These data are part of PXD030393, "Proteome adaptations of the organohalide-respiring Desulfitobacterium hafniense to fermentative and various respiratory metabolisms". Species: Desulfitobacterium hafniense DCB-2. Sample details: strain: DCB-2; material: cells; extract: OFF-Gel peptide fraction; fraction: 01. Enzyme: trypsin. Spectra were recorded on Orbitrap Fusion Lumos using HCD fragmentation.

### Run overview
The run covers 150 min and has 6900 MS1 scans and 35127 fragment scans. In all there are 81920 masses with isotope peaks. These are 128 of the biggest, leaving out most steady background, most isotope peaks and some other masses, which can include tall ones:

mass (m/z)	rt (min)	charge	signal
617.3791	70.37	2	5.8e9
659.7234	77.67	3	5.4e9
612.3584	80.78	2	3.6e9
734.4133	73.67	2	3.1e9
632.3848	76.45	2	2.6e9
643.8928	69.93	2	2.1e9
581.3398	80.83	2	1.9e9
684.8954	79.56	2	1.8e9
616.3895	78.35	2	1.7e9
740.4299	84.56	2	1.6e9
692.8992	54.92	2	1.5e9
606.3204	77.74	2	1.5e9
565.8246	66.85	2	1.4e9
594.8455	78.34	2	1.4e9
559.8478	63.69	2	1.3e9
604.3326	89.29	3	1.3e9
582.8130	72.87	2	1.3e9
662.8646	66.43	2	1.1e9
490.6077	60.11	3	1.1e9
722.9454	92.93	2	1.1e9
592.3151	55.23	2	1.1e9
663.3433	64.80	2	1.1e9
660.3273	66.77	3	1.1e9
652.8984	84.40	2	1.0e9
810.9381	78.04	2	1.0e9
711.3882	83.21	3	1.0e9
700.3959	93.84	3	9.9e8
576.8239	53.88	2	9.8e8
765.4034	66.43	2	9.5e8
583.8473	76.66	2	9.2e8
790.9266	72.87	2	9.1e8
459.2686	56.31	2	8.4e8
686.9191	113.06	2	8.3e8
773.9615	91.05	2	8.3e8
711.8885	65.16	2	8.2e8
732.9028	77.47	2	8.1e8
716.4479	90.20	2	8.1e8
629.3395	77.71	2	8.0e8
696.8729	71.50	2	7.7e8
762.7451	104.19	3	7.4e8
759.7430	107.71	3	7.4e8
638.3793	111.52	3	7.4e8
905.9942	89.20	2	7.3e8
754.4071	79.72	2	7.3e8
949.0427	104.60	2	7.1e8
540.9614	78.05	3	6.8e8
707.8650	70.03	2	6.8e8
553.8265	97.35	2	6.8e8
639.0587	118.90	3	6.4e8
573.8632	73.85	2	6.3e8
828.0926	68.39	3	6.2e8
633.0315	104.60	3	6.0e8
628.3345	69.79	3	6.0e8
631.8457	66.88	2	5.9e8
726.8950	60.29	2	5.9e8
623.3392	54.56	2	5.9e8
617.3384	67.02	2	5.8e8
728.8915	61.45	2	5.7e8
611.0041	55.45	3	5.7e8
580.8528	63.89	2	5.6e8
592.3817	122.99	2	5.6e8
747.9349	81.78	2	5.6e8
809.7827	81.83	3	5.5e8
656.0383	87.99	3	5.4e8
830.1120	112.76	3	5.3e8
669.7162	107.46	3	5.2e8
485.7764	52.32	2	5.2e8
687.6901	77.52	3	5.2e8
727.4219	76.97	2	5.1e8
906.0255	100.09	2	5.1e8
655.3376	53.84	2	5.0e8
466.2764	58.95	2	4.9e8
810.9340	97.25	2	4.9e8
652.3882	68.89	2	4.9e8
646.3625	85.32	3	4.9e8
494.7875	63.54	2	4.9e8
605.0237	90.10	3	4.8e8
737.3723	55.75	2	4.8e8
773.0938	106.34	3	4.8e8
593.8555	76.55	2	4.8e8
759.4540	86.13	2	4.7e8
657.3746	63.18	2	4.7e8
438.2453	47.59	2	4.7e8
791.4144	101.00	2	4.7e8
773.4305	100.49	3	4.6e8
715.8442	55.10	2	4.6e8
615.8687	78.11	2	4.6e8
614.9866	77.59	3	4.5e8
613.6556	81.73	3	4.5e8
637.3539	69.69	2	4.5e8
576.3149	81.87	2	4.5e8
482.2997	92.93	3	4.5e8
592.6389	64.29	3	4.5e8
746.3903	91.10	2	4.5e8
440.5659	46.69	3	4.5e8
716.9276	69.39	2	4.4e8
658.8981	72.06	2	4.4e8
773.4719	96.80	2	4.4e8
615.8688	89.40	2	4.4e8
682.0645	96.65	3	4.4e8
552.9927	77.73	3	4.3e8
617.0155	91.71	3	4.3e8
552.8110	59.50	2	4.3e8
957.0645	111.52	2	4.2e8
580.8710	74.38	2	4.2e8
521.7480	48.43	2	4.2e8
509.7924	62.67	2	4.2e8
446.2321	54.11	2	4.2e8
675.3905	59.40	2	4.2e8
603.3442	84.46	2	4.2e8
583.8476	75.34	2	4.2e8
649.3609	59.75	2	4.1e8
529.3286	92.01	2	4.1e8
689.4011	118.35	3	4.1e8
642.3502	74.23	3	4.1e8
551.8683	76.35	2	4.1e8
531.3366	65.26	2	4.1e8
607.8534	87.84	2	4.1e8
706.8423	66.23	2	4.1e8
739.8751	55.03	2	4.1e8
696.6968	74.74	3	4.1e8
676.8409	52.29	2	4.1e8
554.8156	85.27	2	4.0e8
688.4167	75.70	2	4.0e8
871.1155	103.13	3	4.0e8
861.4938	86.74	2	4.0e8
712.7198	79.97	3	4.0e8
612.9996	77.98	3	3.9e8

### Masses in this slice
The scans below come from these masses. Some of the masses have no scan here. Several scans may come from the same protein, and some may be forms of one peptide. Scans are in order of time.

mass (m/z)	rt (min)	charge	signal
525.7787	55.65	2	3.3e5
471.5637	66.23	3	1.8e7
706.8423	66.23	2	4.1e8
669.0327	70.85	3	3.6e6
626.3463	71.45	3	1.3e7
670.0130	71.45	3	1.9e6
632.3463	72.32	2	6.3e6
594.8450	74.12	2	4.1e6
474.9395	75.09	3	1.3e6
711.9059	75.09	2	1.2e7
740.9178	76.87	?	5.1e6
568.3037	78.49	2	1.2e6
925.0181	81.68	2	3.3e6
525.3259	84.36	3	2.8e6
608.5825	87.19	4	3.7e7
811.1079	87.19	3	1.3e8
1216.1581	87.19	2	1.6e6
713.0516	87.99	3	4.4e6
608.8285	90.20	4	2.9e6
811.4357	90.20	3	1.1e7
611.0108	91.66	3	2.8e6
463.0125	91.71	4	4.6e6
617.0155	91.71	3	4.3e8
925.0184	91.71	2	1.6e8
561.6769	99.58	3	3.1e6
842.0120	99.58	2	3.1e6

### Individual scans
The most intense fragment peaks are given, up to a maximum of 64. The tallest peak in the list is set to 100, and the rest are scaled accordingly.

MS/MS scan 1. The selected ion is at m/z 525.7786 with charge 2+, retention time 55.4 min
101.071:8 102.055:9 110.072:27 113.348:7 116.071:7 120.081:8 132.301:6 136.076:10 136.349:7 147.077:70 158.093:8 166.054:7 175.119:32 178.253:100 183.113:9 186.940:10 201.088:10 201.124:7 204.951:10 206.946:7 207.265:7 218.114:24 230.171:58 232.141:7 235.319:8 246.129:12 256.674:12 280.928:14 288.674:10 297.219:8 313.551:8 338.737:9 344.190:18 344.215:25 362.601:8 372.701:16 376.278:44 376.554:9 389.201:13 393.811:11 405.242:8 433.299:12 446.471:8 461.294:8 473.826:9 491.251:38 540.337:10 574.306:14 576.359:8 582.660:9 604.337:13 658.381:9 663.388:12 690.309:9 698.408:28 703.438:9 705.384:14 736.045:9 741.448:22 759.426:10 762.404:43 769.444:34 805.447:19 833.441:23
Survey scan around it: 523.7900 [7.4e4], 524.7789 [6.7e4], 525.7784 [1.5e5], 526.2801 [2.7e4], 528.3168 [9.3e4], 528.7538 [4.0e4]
Fragment assignments:
m/z 101.071: Imm-Q
m/z 147.077: y1
m/z 201.088: y2-NH3
m/z 218.114: y2
m/z 230.171: tag ion
m/z 344.215: b1
m/z 491.251: b2
m/z 540.337: b3-CH4SO
m/z 604.337: b3
m/z 690.309: y7-NH3
m/z 698.408: b5-CH4SO
m/z 705.384: b4
m/z 762.404: b5
m/z 769.444: b6-CH4SO
m/z 805.447: a6
m/z 833.441: b6
Peptide: (+229.16)-NM(+15.99)ITGAAQ [99%]

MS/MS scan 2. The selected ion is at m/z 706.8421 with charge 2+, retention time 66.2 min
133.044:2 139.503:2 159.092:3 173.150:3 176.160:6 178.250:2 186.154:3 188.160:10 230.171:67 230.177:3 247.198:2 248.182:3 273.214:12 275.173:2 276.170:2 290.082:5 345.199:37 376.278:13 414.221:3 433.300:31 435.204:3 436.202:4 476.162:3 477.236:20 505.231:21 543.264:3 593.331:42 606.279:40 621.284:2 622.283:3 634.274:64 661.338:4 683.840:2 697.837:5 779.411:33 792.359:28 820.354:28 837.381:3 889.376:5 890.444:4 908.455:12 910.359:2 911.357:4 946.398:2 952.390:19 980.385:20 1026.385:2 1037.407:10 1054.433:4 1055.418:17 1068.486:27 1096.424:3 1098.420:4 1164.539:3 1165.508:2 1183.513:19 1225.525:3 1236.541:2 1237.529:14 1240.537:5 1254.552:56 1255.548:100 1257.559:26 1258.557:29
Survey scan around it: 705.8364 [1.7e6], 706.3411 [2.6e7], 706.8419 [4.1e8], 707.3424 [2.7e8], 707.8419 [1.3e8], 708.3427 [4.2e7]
Fragment assignments:
m/z 133.044: Imm-C(cam)
m/z 159.092: Imm-W
m/z 230.171: tag ion
m/z 290.082: int(C(+57.02)E)
m/z 345.199: b1
m/z 376.278: y1
m/z 433.300: y2
m/z 476.162: int(C(+57.02)EW)
m/z 477.236: a2
m/z 505.231: b2
m/z 593.331: y3
m/z 606.279: a3
m/z 634.274: b3
m/z 697.837: prec-H2O²⁺
m/z 779.411: y4
m/z 792.359: a4
m/z 820.354: b4
m/z 890.444: y5-H2O
m/z 908.455: y5
m/z 952.390: a5
m/z 980.385: b5
m/z 1037.407: b6
m/z 1068.486: y6
Peptide: (+229.16)-DC(+57.02)EWC(+57.02)GK(+229.16) [99%]

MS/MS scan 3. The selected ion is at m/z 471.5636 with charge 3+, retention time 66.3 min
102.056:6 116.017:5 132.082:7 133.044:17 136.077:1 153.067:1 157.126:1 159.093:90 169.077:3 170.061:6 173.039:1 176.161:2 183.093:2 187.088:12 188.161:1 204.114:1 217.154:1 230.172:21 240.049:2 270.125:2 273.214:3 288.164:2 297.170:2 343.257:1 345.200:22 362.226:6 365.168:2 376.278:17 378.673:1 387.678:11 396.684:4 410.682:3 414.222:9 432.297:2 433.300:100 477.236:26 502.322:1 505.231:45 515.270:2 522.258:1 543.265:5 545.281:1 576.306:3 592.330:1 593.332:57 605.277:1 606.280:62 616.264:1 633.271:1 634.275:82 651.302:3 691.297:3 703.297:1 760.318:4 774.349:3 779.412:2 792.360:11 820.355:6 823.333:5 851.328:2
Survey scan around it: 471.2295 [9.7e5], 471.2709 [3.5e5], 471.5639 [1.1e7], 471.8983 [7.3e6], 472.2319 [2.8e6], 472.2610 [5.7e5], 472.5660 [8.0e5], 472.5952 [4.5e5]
The same neutral mass as scan 2, in a different charge state and at about the same time. The peaks in common include scan 2's b1, b2, b3, b4, y1, y2, y3 and y4.
Fragment assignments:
m/z 102.056: Imm-E
m/z 133.044: Imm-C(cam)
m/z 159.093: Imm-W
m/z 217.154: y2²⁺
m/z 230.172: tag ion
m/z 297.170: y3²⁺
m/z 345.200: b1
m/z 376.278: y1
m/z 433.300: y2
m/z 477.236: a2
m/z 505.231: b2
m/z 576.306: y3-NH3
m/z 593.332: y3
m/z 606.280: a3
m/z 616.264: b3-H2O
m/z 634.275: b3
m/z 779.412: y4
m/z 792.360: a4
m/z 820.355: b4
Peptide: (+229.16)-DC(+57.02)EWC(+57.02)GK(+229.16) [99%]

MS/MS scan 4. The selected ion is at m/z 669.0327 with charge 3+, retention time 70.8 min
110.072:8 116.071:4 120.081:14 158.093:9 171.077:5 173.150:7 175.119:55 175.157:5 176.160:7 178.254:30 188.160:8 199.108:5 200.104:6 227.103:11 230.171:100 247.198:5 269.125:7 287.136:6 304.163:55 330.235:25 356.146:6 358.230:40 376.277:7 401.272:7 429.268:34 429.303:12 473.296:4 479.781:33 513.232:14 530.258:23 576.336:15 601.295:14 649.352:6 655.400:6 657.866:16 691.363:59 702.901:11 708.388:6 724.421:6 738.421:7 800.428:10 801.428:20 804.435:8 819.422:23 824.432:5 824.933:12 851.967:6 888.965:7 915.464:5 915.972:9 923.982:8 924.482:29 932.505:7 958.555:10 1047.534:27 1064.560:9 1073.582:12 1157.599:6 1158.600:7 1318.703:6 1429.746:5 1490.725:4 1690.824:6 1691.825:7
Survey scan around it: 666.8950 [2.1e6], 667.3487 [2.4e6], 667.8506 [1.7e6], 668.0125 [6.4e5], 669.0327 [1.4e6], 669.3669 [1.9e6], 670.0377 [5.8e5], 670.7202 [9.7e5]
Fragment assignments:
m/z 120.081: Imm-F
m/z 158.093: y1-NH3
m/z 175.119: y1
m/z 199.108: int(PE-CO)
m/z 227.103: int(PE)
m/z 230.171: tag ion
m/z 287.136: y2-NH3
m/z 304.163: y2
m/z 330.235: a1
m/z 356.146: int(PEE)
m/z 358.230: b1
m/z 401.272: a2
m/z 429.268: b2
m/z 429.303: int(K(+229.16)A)
m/z 473.296: int(DK(+229.16))
m/z 479.781: y6²⁺
m/z 513.232: y4-NH3
m/z 530.258: y4
m/z 576.336: b3
m/z 601.295: y5
m/z 649.352: y9-NH3²⁺
m/z 655.400: int(K(+229.16)APE)
m/z 657.866: y9²⁺
m/z 691.363: b4
m/z 702.901: b8²⁺
m/z 738.421: b9²⁺
m/z 819.422: b5
m/z 824.432: y12²⁺
m/z 932.505: b6
m/z 958.555: y6
m/z 1047.534: b7
m/z 1073.582: y7
m/z 1429.746: y10
Peptide: (+229.16)-QAFDQIDK(+229.16)APEER [99%]

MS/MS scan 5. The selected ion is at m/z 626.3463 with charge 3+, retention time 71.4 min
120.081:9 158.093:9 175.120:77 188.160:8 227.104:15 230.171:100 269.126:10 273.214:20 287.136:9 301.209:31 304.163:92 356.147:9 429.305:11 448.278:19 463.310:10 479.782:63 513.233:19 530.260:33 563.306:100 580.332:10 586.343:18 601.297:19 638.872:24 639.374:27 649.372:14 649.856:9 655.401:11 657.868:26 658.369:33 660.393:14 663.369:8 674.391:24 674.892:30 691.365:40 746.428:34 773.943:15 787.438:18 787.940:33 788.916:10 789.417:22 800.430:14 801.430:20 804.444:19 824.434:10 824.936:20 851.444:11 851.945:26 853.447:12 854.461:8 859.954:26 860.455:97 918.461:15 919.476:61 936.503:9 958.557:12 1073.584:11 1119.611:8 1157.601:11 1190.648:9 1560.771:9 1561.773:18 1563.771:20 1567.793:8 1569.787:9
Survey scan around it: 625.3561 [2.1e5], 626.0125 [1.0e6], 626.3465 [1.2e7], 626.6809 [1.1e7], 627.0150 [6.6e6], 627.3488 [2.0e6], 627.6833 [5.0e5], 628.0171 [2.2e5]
Relative to scan 4, this peptide measures about 128.06 Da lighter. The peaks in common include that scan's y1, y2, y4, y5, y6, y6²⁺, y7 and y9²⁺. Moved by the same mass: that scan's b2 to 301.209 (b1 here), b3 to 448.278 (b2 here), b4 to 563.306 (b3 here), b5 to 691.365 (b4 here), b6 to 804.444 (b5 here).
Fragment assignments:
m/z 120.081: Imm-F
m/z 158.093: y1-NH3
m/z 175.120: y1
m/z 227.104: int(PE)
m/z 230.171: tag ion
m/z 273.214: a1
m/z 287.136: y2-NH3
m/z 301.209: b1
m/z 304.163: y2
m/z 356.147: int(PEE)
m/z 429.305: int(K(+229.16)A)
m/z 448.278: b2
m/z 479.782: y6²⁺
m/z 513.233: y4-NH3
m/z 530.260: y4
m/z 563.306: b3
m/z 601.297: y5
m/z 638.872: b7²⁺
m/z 639.374: b7²⁺ isotope
m/z 655.401: int(K(+229.16)APE)
m/z 657.868: y9²⁺
m/z 658.369: y9²⁺ isotope
m/z 663.369: a4
m/z 674.391: b8²⁺
m/z 674.892: b8²⁺ isotope
m/z 691.365: b4
m/z 787.438: b10²⁺
m/z 788.916: y11²⁺
m/z 804.444: b5
m/z 919.476: b6
m/z 958.557: y6
m/z 1073.584: y7
Peptide: (+229.16)-AFDQIDK(+229.16)APEER [99%]

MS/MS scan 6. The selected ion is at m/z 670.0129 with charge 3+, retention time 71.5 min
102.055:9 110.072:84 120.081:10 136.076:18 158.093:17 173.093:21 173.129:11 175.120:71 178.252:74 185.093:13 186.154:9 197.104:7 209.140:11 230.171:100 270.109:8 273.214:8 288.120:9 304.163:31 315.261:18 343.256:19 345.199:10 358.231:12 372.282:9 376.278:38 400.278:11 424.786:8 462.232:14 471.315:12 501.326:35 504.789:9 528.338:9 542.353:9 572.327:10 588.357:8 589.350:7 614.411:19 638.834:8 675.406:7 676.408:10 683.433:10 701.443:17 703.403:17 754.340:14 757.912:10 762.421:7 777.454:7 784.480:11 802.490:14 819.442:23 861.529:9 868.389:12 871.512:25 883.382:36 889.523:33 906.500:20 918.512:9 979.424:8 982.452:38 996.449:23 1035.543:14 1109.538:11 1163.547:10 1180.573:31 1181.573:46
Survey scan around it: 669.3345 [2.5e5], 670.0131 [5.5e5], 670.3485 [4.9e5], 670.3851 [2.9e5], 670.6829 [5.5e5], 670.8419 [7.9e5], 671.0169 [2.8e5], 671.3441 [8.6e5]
Fragment assignments:
m/z 102.055: Imm-E
m/z 110.072: Imm-H
m/z 136.076: Imm-Y
m/z 158.093: y1-NH3
m/z 175.120: y1
m/z 230.171: tag ion
m/z 270.109: int(TAN(+0.98)-H2O)
m/z 288.120: int(TAN(+0.98))
m/z 372.282: a2
m/z 400.278: b2
m/z 462.232: y4
m/z 501.326: b3
m/z 504.789: b8-H2O²⁺
m/z 614.411: b4
m/z 683.433: b5-H2O
m/z 701.443: b5
m/z 754.340: y6
m/z 784.480: b6-H2O
m/z 802.490: b6
m/z 861.529: a7
m/z 871.512: b7-H2O
m/z 883.382: y7
m/z 889.523: b7
m/z 982.452: y8
Peptide: (+229.16)-GITISTSHVEYETAN(+0.98)R [95%]

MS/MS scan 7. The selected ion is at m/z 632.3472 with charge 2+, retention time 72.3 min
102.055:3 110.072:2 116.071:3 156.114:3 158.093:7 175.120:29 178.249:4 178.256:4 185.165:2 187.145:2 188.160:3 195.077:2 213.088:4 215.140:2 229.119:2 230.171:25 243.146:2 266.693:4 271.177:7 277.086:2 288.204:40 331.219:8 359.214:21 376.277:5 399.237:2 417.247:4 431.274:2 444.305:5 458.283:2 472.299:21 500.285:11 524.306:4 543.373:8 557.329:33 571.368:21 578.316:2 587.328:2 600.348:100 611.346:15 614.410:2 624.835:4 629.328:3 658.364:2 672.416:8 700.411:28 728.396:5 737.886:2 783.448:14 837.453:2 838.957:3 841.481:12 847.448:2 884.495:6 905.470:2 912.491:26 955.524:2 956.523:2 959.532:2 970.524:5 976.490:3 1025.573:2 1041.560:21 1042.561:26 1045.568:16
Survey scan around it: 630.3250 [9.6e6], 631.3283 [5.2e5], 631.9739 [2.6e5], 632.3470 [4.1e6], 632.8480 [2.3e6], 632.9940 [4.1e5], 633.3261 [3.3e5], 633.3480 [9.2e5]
Fragment assignments:
m/z 102.055: Imm-E
m/z 158.093: y1-NH3
m/z 175.120: y1
m/z 230.171: tag ion
m/z 271.177: y2-NH3
m/z 288.204: y2
m/z 331.219: a1
m/z 359.214: b1
m/z 399.237: y3-H2O
m/z 417.247: y3
m/z 444.305: a2
m/z 472.299: b2
m/z 500.285: y4-CH4SO
m/z 543.373: a3
m/z 571.368: b3
m/z 600.348: prec-CH4SO²⁺
m/z 629.328: y5-CH4SO
m/z 672.416: a4
m/z 700.411: b4
m/z 728.396: y6-CH4SO
m/z 783.448: b5-CH4SO
m/z 841.481: y7-CH4SO
m/z 847.448: b5
m/z 912.491: b6-CH4SO
m/z 976.490: b6
m/z 1025.573: b7-CH4SO
Peptide: (+229.16)-ELVEM(+15.99)EIR [99%]

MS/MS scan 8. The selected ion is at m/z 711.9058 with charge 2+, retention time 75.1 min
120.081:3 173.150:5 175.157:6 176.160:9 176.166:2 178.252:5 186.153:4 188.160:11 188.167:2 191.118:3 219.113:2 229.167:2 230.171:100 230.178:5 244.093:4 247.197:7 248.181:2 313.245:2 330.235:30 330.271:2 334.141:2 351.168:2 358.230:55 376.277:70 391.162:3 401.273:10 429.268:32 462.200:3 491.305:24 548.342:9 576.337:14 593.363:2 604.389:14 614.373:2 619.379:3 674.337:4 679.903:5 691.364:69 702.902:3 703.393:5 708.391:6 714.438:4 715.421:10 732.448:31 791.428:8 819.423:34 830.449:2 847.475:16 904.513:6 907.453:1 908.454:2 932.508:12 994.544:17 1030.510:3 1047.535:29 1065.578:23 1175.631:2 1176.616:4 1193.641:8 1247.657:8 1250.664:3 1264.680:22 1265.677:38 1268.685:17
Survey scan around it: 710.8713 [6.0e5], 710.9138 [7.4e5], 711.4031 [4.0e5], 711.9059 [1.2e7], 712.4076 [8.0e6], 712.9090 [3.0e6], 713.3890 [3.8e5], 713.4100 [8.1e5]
Relative to scan 4, this peptide measures about 582.28 Da lighter. Recurring here: that scan's b1, b2, b3, b4, b5, b6 and b7. Shifted by that mass: scan 4's y6 to 376.277 (y1 here), y7 to 491.305 (y2 here), y10 to 847.475 (y5 here).
Fragment assignments:
m/z 120.081: Imm-F
m/z 191.118: int(AF-CO)
m/z 219.113: int(AF)
m/z 230.171: tag ion
m/z 244.093: int(DQ)
m/z 330.235: a1
m/z 334.141: int(AFD)
m/z 358.230: b1
m/z 376.277: y1
m/z 391.162: int(FDQ)
m/z 401.273: a2
m/z 429.268: b2
m/z 462.200: int(AFDQ)
m/z 491.305: y2
m/z 548.342: a3
m/z 576.337: b3
m/z 604.389: y3
m/z 674.337: b4-NH3
m/z 691.364: b4
m/z 702.902: prec-H2O²⁺
m/z 703.393: prec-NH3²⁺
m/z 714.438: y4-H2O
m/z 715.421: y4-NH3
m/z 732.448: y4
m/z 791.428: a5
m/z 819.423: b5
m/z 830.449: y5-NH3
m/z 847.475: y5
m/z 904.513: a6
m/z 932.508: b6
m/z 994.544: y6
m/z 1030.510: b7-NH3
m/z 1047.535: b7
m/z 1065.578: y7
Peptide: (+229.16)-QAFDQIDK(+229.16) [99%]

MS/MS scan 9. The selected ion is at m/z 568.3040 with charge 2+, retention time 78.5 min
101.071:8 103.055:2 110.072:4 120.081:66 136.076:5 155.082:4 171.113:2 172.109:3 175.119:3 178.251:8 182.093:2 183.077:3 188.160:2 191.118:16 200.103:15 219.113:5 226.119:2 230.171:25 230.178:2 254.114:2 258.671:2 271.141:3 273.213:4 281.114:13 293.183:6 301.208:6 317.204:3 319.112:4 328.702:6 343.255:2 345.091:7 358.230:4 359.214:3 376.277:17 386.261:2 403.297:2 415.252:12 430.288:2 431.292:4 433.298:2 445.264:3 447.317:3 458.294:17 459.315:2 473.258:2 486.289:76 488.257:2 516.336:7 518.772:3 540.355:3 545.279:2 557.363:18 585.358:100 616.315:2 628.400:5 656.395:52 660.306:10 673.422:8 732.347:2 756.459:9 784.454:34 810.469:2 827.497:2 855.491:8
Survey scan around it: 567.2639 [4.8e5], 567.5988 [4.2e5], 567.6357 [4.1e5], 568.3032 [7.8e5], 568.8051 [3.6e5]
Fragment assignments:
m/z 101.071: Imm-Q
m/z 120.081: Imm-F
m/z 171.113: int(AV)
m/z 172.109: int(AQ-CO)
m/z 191.118: int(AF-CO)
m/z 200.103: int(AQ)
m/z 219.113: int(AF)
m/z 230.171: tag ion
m/z 271.141: int(AQA)
m/z 273.213: a1
m/z 281.114: y2
m/z 301.208: b1
m/z 358.230: b2
m/z 415.252: b3
m/z 458.294: a4
m/z 486.289: b4
m/z 557.363: a5
m/z 585.358: b5
m/z 628.400: a6
m/z 656.395: b6
m/z 756.459: a7
m/z 784.454: b7
m/z 827.497: a8
m/z 855.491: b8
Peptide: (+229.16)-AGGAVAQAFD [99%]

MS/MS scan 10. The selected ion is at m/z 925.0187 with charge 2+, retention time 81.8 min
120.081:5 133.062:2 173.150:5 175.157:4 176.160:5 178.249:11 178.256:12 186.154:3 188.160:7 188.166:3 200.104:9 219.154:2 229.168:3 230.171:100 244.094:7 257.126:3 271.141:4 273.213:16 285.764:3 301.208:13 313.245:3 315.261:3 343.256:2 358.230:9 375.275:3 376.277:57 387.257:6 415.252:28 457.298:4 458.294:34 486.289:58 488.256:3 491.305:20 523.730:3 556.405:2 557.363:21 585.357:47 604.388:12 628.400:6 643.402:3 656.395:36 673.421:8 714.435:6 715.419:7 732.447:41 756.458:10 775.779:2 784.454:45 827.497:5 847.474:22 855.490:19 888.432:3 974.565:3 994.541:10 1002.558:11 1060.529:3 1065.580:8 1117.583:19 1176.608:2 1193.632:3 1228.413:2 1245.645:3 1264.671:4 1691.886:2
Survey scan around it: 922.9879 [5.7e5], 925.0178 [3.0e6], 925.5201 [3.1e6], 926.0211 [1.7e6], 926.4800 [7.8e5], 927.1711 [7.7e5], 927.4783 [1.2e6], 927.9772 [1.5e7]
Compared with scan 8, this peptide measures about 426.23 Da heavier. Recurring here: that scan's y1, y2, y3, y4, y5, y6 and y7. Moved by the same mass: that scan's b1 to 784.454 (b7 here), b2 to 855.490 (b8 here), b3 to 1002.558 (b9 here), b4 to 1117.583 (b10 here), b5 to 1245.645 (b11 here).
Fragment assignments:
m/z 120.081: Imm-F
m/z 200.104: int(AQ)
m/z 230.171: tag ion
m/z 244.094: int(DQ)
m/z 271.141: int(AQA)
m/z 273.213: a1
m/z 301.208: b1
m/z 358.230: b2
m/z 376.277: y1
m/z 387.257: a3
m/z 415.252: b3
m/z 458.294: a4
m/z 486.289: b4
m/z 491.305: y2
m/z 557.363: a5
m/z 585.357: b5
m/z 604.388: y3
m/z 628.400: a6
m/z 656.395: b6
m/z 714.435: y4-H2O
m/z 715.419: y4-NH3
m/z 732.447: y4
m/z 756.458: a7
m/z 784.454: b7
m/z 827.497: a8
m/z 847.474: y5
m/z 855.490: b8
m/z 974.565: a9
m/z 994.541: y6
m/z 1002.558: b9
m/z 1065.580: y7
m/z 1117.583: b10
m/z 1176.608: y8-NH3
m/z 1193.632: y8
m/z 1245.645: b11
m/z 1264.671: y9
Peptide: (+229.16)-AGGAVAQAFDQIDK(+229.16) [99%]

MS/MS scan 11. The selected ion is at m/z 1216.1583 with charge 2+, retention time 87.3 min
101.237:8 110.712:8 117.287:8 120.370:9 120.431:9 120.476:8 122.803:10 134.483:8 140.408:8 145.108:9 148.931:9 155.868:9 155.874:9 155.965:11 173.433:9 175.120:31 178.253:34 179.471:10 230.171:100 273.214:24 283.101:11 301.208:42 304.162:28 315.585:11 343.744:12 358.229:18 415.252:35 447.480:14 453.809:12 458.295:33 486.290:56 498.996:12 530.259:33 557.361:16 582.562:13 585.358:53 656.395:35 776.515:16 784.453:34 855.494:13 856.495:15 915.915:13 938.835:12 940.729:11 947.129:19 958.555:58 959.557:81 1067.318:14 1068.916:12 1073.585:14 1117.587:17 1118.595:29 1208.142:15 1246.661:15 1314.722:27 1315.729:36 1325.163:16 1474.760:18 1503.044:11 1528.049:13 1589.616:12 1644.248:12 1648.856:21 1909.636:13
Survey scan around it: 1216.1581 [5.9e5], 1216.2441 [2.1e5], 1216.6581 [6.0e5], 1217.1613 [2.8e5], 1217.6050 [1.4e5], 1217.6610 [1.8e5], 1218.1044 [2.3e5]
Compared with scan 4, the neutral mass is about 426.23 Da heavier. Recurring here: scan 4's y1, y2, y4, y6 and y7. Shifted by that mass: scan 4's b1 to 784.453 (b7 here), b2 to 855.494 (b8 here), b4 to 1117.587 (b10 here).
Fragment assignments:
m/z 175.120: y1
m/z 230.171: tag ion
m/z 273.214: a1
m/z 301.208: b1
m/z 304.162: y2
m/z 358.229: b2
m/z 415.252: b3
m/z 458.295: a4
m/z 486.290: b4
m/z 530.259: y4
m/z 557.361: a5
m/z 585.358: b5
m/z 656.395: b6
m/z 784.453: b7
m/z 855.494: b8
m/z 856.495: b8 isotope
m/z 958.555: y6
m/z 1073.585: y7
m/z 1117.587: b10
m/z 1314.722: y9
m/z 1315.729: y9 isotope
Peptide: (+229.16)-AGGAVAQAFDQIDK(+229.16)APEER [99%]

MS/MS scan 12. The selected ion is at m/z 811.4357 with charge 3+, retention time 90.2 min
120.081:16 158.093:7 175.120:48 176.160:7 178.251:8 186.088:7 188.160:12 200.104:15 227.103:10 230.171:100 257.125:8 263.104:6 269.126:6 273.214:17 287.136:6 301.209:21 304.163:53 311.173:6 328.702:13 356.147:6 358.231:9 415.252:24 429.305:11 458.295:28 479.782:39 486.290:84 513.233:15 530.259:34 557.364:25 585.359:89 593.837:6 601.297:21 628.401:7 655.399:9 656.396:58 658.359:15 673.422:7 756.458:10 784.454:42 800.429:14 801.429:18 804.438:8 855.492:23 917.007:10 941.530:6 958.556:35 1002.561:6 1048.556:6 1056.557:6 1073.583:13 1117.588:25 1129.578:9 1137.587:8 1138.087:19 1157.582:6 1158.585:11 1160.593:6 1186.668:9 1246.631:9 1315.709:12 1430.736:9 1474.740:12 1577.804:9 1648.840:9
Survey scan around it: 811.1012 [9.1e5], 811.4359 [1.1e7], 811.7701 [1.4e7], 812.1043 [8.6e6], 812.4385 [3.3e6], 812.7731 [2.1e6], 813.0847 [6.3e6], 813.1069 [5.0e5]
Against scan 11, the neutral mass is about 0.98 Da heavier. The peaks in common include that scan's b7, b8, b10, y1, y2, y4, y6 and y7. Moved by the same mass: scan 11's y9 to 1315.709.
Fragment assignments:
m/z 120.081: Imm-F
m/z 158.093: y1-NH3
m/z 175.120: y1
m/z 186.088: int(GGA)
m/z 200.104: int(AQ)
m/z 227.103: int(PE)
m/z 230.171: tag ion
m/z 263.104: int(FD)
m/z 273.214: a1
m/z 287.136: y2-NH3
m/z 301.209: b1
m/z 304.163: y2
m/z 356.147: int(PEE)
m/z 358.231: b2
m/z 415.252: b3
m/z 429.305: int(K(+229.16)A)
m/z 458.295: a4
m/z 479.782: y6²⁺
m/z 486.290: b4
m/z 513.233: y4-NH3
m/z 530.259: y4
m/z 557.364: a5
m/z 585.359: b5
m/z 593.837: y8²⁺
m/z 601.297: y5
m/z 628.401: a6
m/z 655.399: int(K(+229.16)APE)
m/z 656.396: b6
m/z 658.359: y9²⁺
m/z 756.458: a7
m/z 784.454: b7
m/z 855.492: b8
m/z 941.530: y6-NH3
m/z 958.556: y6
m/z 1002.561: b9
m/z 1056.557: y7-NH3
m/z 1073.583: y7
m/z 1117.588: b10
m/z 1186.668: y8
m/z 1246.631: b11
m/z 1315.709: y9
m/z 1430.736: y10
m/z 1474.740: b13
m/z 1577.804: y11
m/z 1648.840: y12
Peptide: (+229.16)-AGGAVAQAFDQ(+0.98)IDK(+229.16)APEER [99%]

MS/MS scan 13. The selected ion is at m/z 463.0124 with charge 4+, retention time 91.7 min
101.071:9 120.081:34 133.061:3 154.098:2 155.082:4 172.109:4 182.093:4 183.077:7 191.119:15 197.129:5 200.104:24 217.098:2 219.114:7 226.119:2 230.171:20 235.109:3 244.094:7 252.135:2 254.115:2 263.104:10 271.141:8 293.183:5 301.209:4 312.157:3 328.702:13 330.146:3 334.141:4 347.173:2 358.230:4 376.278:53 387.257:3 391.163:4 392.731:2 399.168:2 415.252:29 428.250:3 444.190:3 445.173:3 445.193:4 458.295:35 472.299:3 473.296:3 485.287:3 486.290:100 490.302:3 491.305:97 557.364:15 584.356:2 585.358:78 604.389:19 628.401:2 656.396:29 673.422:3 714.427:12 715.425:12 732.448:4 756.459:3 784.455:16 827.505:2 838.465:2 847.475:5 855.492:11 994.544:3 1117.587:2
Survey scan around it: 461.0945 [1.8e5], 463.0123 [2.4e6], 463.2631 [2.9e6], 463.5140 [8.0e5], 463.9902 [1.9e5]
Same neutral mass as scan 10, in a different charge state, but 10 min later. Recurring here: that scan's b8, b10, y1, y2, y3, y4, y5 and y6.
Fragment assignments:
m/z 101.071: Imm-Q
m/z 120.081: Imm-F
m/z 172.109: int(AQ-CO)
m/z 191.119: int(AF-CO)
m/z 200.104: int(AQ)
m/z 219.114: int(AF)
m/z 230.171: tag ion
m/z 235.109: int(FD-CO)
m/z 244.094: int(DQ)
m/z 263.104: int(FD)
m/z 271.141: int(AQA)
m/z 301.209: b1
m/z 334.141: int(AFD)
m/z 347.173: int(QAF)
m/z 358.230: b2
m/z 376.278: y1
m/z 387.257: a3
m/z 391.163: int(FDQ)
m/z 415.252: b3
m/z 458.295: a4
m/z 473.296: y2-H2O
m/z 486.290: b4
m/z 491.305: y2
m/z 557.364: a5
m/z 585.358: b5
m/z 604.389: y3
m/z 628.401: a6
m/z 656.396: b6
m/z 715.425: y4-NH3
m/z 732.448: y4
m/z 756.459: a7
m/z 784.455: b7
m/z 838.465: b8-NH3
m/z 847.475: y5
m/z 855.492: b8
m/z 994.544: y6
m/z 1117.587: b10
Peptide: (+229.16)-AGGAVAQAFDQIDK(+229.16) [99%]

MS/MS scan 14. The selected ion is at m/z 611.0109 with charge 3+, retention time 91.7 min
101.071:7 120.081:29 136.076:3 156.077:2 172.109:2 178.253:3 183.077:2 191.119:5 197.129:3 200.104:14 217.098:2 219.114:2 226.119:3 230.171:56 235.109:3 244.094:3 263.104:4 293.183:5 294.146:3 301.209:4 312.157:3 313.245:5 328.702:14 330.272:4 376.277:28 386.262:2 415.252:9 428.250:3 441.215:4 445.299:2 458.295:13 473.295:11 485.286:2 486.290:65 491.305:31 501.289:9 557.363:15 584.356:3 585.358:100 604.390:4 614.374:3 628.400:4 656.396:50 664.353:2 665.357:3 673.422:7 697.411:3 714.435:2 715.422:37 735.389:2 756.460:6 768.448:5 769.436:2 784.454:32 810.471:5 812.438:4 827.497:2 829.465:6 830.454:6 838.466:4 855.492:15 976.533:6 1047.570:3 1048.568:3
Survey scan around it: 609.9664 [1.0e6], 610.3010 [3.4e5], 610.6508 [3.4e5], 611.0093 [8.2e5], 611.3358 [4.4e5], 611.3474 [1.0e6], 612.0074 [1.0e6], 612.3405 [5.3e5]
Relative to scan 13, the neutral mass is about 18.01 Da lighter. Shared peaks include that scan's b4, b5, b6, b7, b8, y1, y2 and y3. Moved by the same mass: that scan's y5 to 829.465, y6 to 976.533.
Fragment assignments:
m/z 101.071: Imm-Q
m/z 120.081: Imm-F
m/z 172.109: int(AQ-CO)
m/z 191.119: int(AF-CO)
m/z 200.104: int(AQ)
m/z 219.114: int(AF)
m/z 230.171: tag ion
m/z 301.209: b1
m/z 376.277: y1
m/z 415.252: b3
m/z 458.295: a4
m/z 473.295: y2-H2O
m/z 486.290: b4
m/z 491.305: y2
m/z 557.363: a5
m/z 585.358: b5
m/z 604.390: y3
m/z 628.400: a6
m/z 656.396: b6
m/z 714.435: y4-H2O
m/z 715.422: y4-NH3
m/z 756.460: a7
m/z 784.454: b7
m/z 812.438: y5-NH3
m/z 827.497: a8
m/z 829.465: y5
m/z 838.466: b8-NH3
m/z 855.492: b8
m/z 976.533: y6
m/z 1047.570: y7
m/z 1048.568: y7 isotope
Peptide: (+229.16)-AGGAVAQAFD(-18.01)QIDK(+229.16) [80%] / other [20%]

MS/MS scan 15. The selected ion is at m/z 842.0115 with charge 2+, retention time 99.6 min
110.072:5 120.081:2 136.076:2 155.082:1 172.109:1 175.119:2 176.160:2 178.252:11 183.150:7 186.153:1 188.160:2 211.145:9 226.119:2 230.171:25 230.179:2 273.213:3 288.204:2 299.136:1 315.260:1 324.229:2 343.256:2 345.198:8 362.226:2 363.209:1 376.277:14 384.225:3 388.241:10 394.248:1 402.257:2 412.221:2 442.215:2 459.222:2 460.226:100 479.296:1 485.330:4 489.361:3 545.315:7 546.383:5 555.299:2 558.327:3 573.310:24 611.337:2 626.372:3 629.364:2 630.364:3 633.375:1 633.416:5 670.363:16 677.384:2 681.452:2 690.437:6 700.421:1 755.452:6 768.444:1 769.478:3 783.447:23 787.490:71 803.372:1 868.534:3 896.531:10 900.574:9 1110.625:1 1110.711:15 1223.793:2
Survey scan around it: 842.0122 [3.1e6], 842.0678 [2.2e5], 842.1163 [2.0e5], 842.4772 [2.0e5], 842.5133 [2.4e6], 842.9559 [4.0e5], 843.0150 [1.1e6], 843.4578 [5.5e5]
Fragment assignments:
m/z 155.082: int(PG)
m/z 183.150: int(IP-CO)
m/z 211.145: int(IP)
m/z 230.171: tag ion
m/z 299.136: int(PGSG)
m/z 324.229: int(IPI)
m/z 345.198: b1
m/z 376.277: y1
m/z 394.248: y6²⁺
m/z 412.221: int(PGSGL)
m/z 442.215: b2-H2O
m/z 460.226: b2
m/z 489.361: y2
m/z 545.315: a3
m/z 546.383: y3
m/z 555.299: b3-H2O
m/z 573.310: b3
m/z 633.416: y4
m/z 670.363: b4
m/z 690.437: y5
m/z 755.452: a5
m/z 769.478: y6-H2O
m/z 783.447: b5
m/z 787.490: y6
m/z 868.534: a6
m/z 896.531: b6
m/z 900.574: y7
m/z 1110.711: y9
m/z 1223.793: y10
Peptide: (+229.16)-DDIPIIPGSGLK(+229.16) [99%]

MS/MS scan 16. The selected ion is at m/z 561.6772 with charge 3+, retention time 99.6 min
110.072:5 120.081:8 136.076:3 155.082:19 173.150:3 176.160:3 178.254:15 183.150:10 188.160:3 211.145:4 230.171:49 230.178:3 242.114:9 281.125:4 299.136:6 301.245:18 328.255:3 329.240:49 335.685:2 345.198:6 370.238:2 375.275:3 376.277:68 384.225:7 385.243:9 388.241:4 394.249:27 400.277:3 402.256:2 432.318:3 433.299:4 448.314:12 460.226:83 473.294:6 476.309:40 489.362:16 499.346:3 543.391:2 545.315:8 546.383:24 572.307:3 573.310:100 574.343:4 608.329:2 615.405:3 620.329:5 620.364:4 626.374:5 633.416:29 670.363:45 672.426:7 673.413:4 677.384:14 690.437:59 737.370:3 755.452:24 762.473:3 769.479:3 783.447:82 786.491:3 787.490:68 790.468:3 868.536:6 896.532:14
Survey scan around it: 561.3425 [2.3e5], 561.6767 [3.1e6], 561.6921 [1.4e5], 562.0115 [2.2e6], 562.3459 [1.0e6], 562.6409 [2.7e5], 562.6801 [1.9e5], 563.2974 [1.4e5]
The same neutral mass as scan 15, at another charge and at about the same time. Shared peaks include scan 15's b6, y1, y2, y3, y4, y5, y6 and y6²⁺.
Fragment assignments:
m/z 155.082: int(PG)
m/z 183.150: int(IP-CO)
m/z 211.145: int(IP)
m/z 230.171: tag ion
m/z 242.114: int(PGS)
m/z 299.136: int(PGSG)
m/z 345.198: b1
m/z 376.277: y1
m/z 385.243: y6-H2O²⁺
m/z 394.249: y6²⁺
m/z 460.226: b2
m/z 489.362: y2
m/z 545.315: a3
m/z 546.383: y3
m/z 573.310: b3
m/z 615.405: y4-H2O
m/z 633.416: y4
m/z 670.363: b4
m/z 672.426: y5-H2O
m/z 673.413: y5-NH3
m/z 690.437: y5
m/z 755.452: a5
m/z 769.479: y6-H2O
m/z 783.447: b5
m/z 787.490: y6
m/z 868.536: a6
m/z 896.532: b6
Peptide: (+229.16)-DDIPIIPGSGLK(+229.16) [99%]

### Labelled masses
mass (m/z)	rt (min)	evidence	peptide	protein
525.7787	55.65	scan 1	(+229.16)-NM(+15.99)ITGAAQ	tuf
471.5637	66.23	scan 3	(+229.16)-DC(+57.02)EWC(+57.02)GK(+229.16)	tuf
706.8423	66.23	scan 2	(+229.16)-DC(+57.02)EWC(+57.02)GK(+229.16)	tuf
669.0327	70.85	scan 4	(+229.16)-QAFDQIDK(+229.16)APEER	tuf
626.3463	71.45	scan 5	(+229.16)-AFDQIDK(+229.16)APEER	tuf
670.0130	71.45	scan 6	(+229.16)-GITISTSHVEYETAN(+0.98)R	tuf
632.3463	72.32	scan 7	(+229.16)-ELVEM(+15.99)EIR	tuf
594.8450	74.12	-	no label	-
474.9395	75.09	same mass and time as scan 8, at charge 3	(+229.16)-QAFDQIDK(+229.16)	tuf
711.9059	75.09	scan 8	(+229.16)-QAFDQIDK(+229.16)	tuf
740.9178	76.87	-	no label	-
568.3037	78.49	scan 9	(+229.16)-AGGAVAQAFD	tuf
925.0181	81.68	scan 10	(+229.16)-AGGAVAQAFDQIDK(+229.16)	tuf
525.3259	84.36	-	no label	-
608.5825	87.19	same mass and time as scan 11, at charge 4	(+229.16)-AGGAVAQAFDQIDK(+229.16)APEER	tuf
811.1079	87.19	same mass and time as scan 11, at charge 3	(+229.16)-AGGAVAQAFDQIDK(+229.16)APEER	tuf
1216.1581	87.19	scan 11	(+229.16)-AGGAVAQAFDQIDK(+229.16)APEER	tuf
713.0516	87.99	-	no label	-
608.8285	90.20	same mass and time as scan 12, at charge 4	(+229.16)-AGGAVAQAFDQ(+0.98)IDK(+229.16)APEER	tuf
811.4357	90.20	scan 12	(+229.16)-AGGAVAQAFDQ(+0.98)IDK(+229.16)APEER	tuf
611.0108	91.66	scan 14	(+229.16)-AGGAVAQAFD(-18.01)QIDK(+229.16) (uncertain)	tuf, if the peptide is right
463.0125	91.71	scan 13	(+229.16)-AGGAVAQAFDQIDK(+229.16)	tuf
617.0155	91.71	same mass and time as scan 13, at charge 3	(+229.16)-AGGAVAQAFDQIDK(+229.16)	tuf
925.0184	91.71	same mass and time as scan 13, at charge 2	(+229.16)-AGGAVAQAFDQIDK(+229.16)	tuf
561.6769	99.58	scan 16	(+229.16)-DDIPIIPGSGLK(+229.16)	tuf
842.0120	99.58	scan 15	(+229.16)-DDIPIIPGSGLK(+229.16)	tuf

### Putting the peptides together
- Scans 1, 2, 3, 4, 5, 6, 7, 8, 9, 10, 11, 12, 13, 15 and 16: 11 peptides of Elongation factor Tu (tuf, B8G1W4). These scans cover residues 39-57, 60-75, 91-98, 148-155, 166-177 and 187-193 of its 400 residues. Scan 14 may belong here too.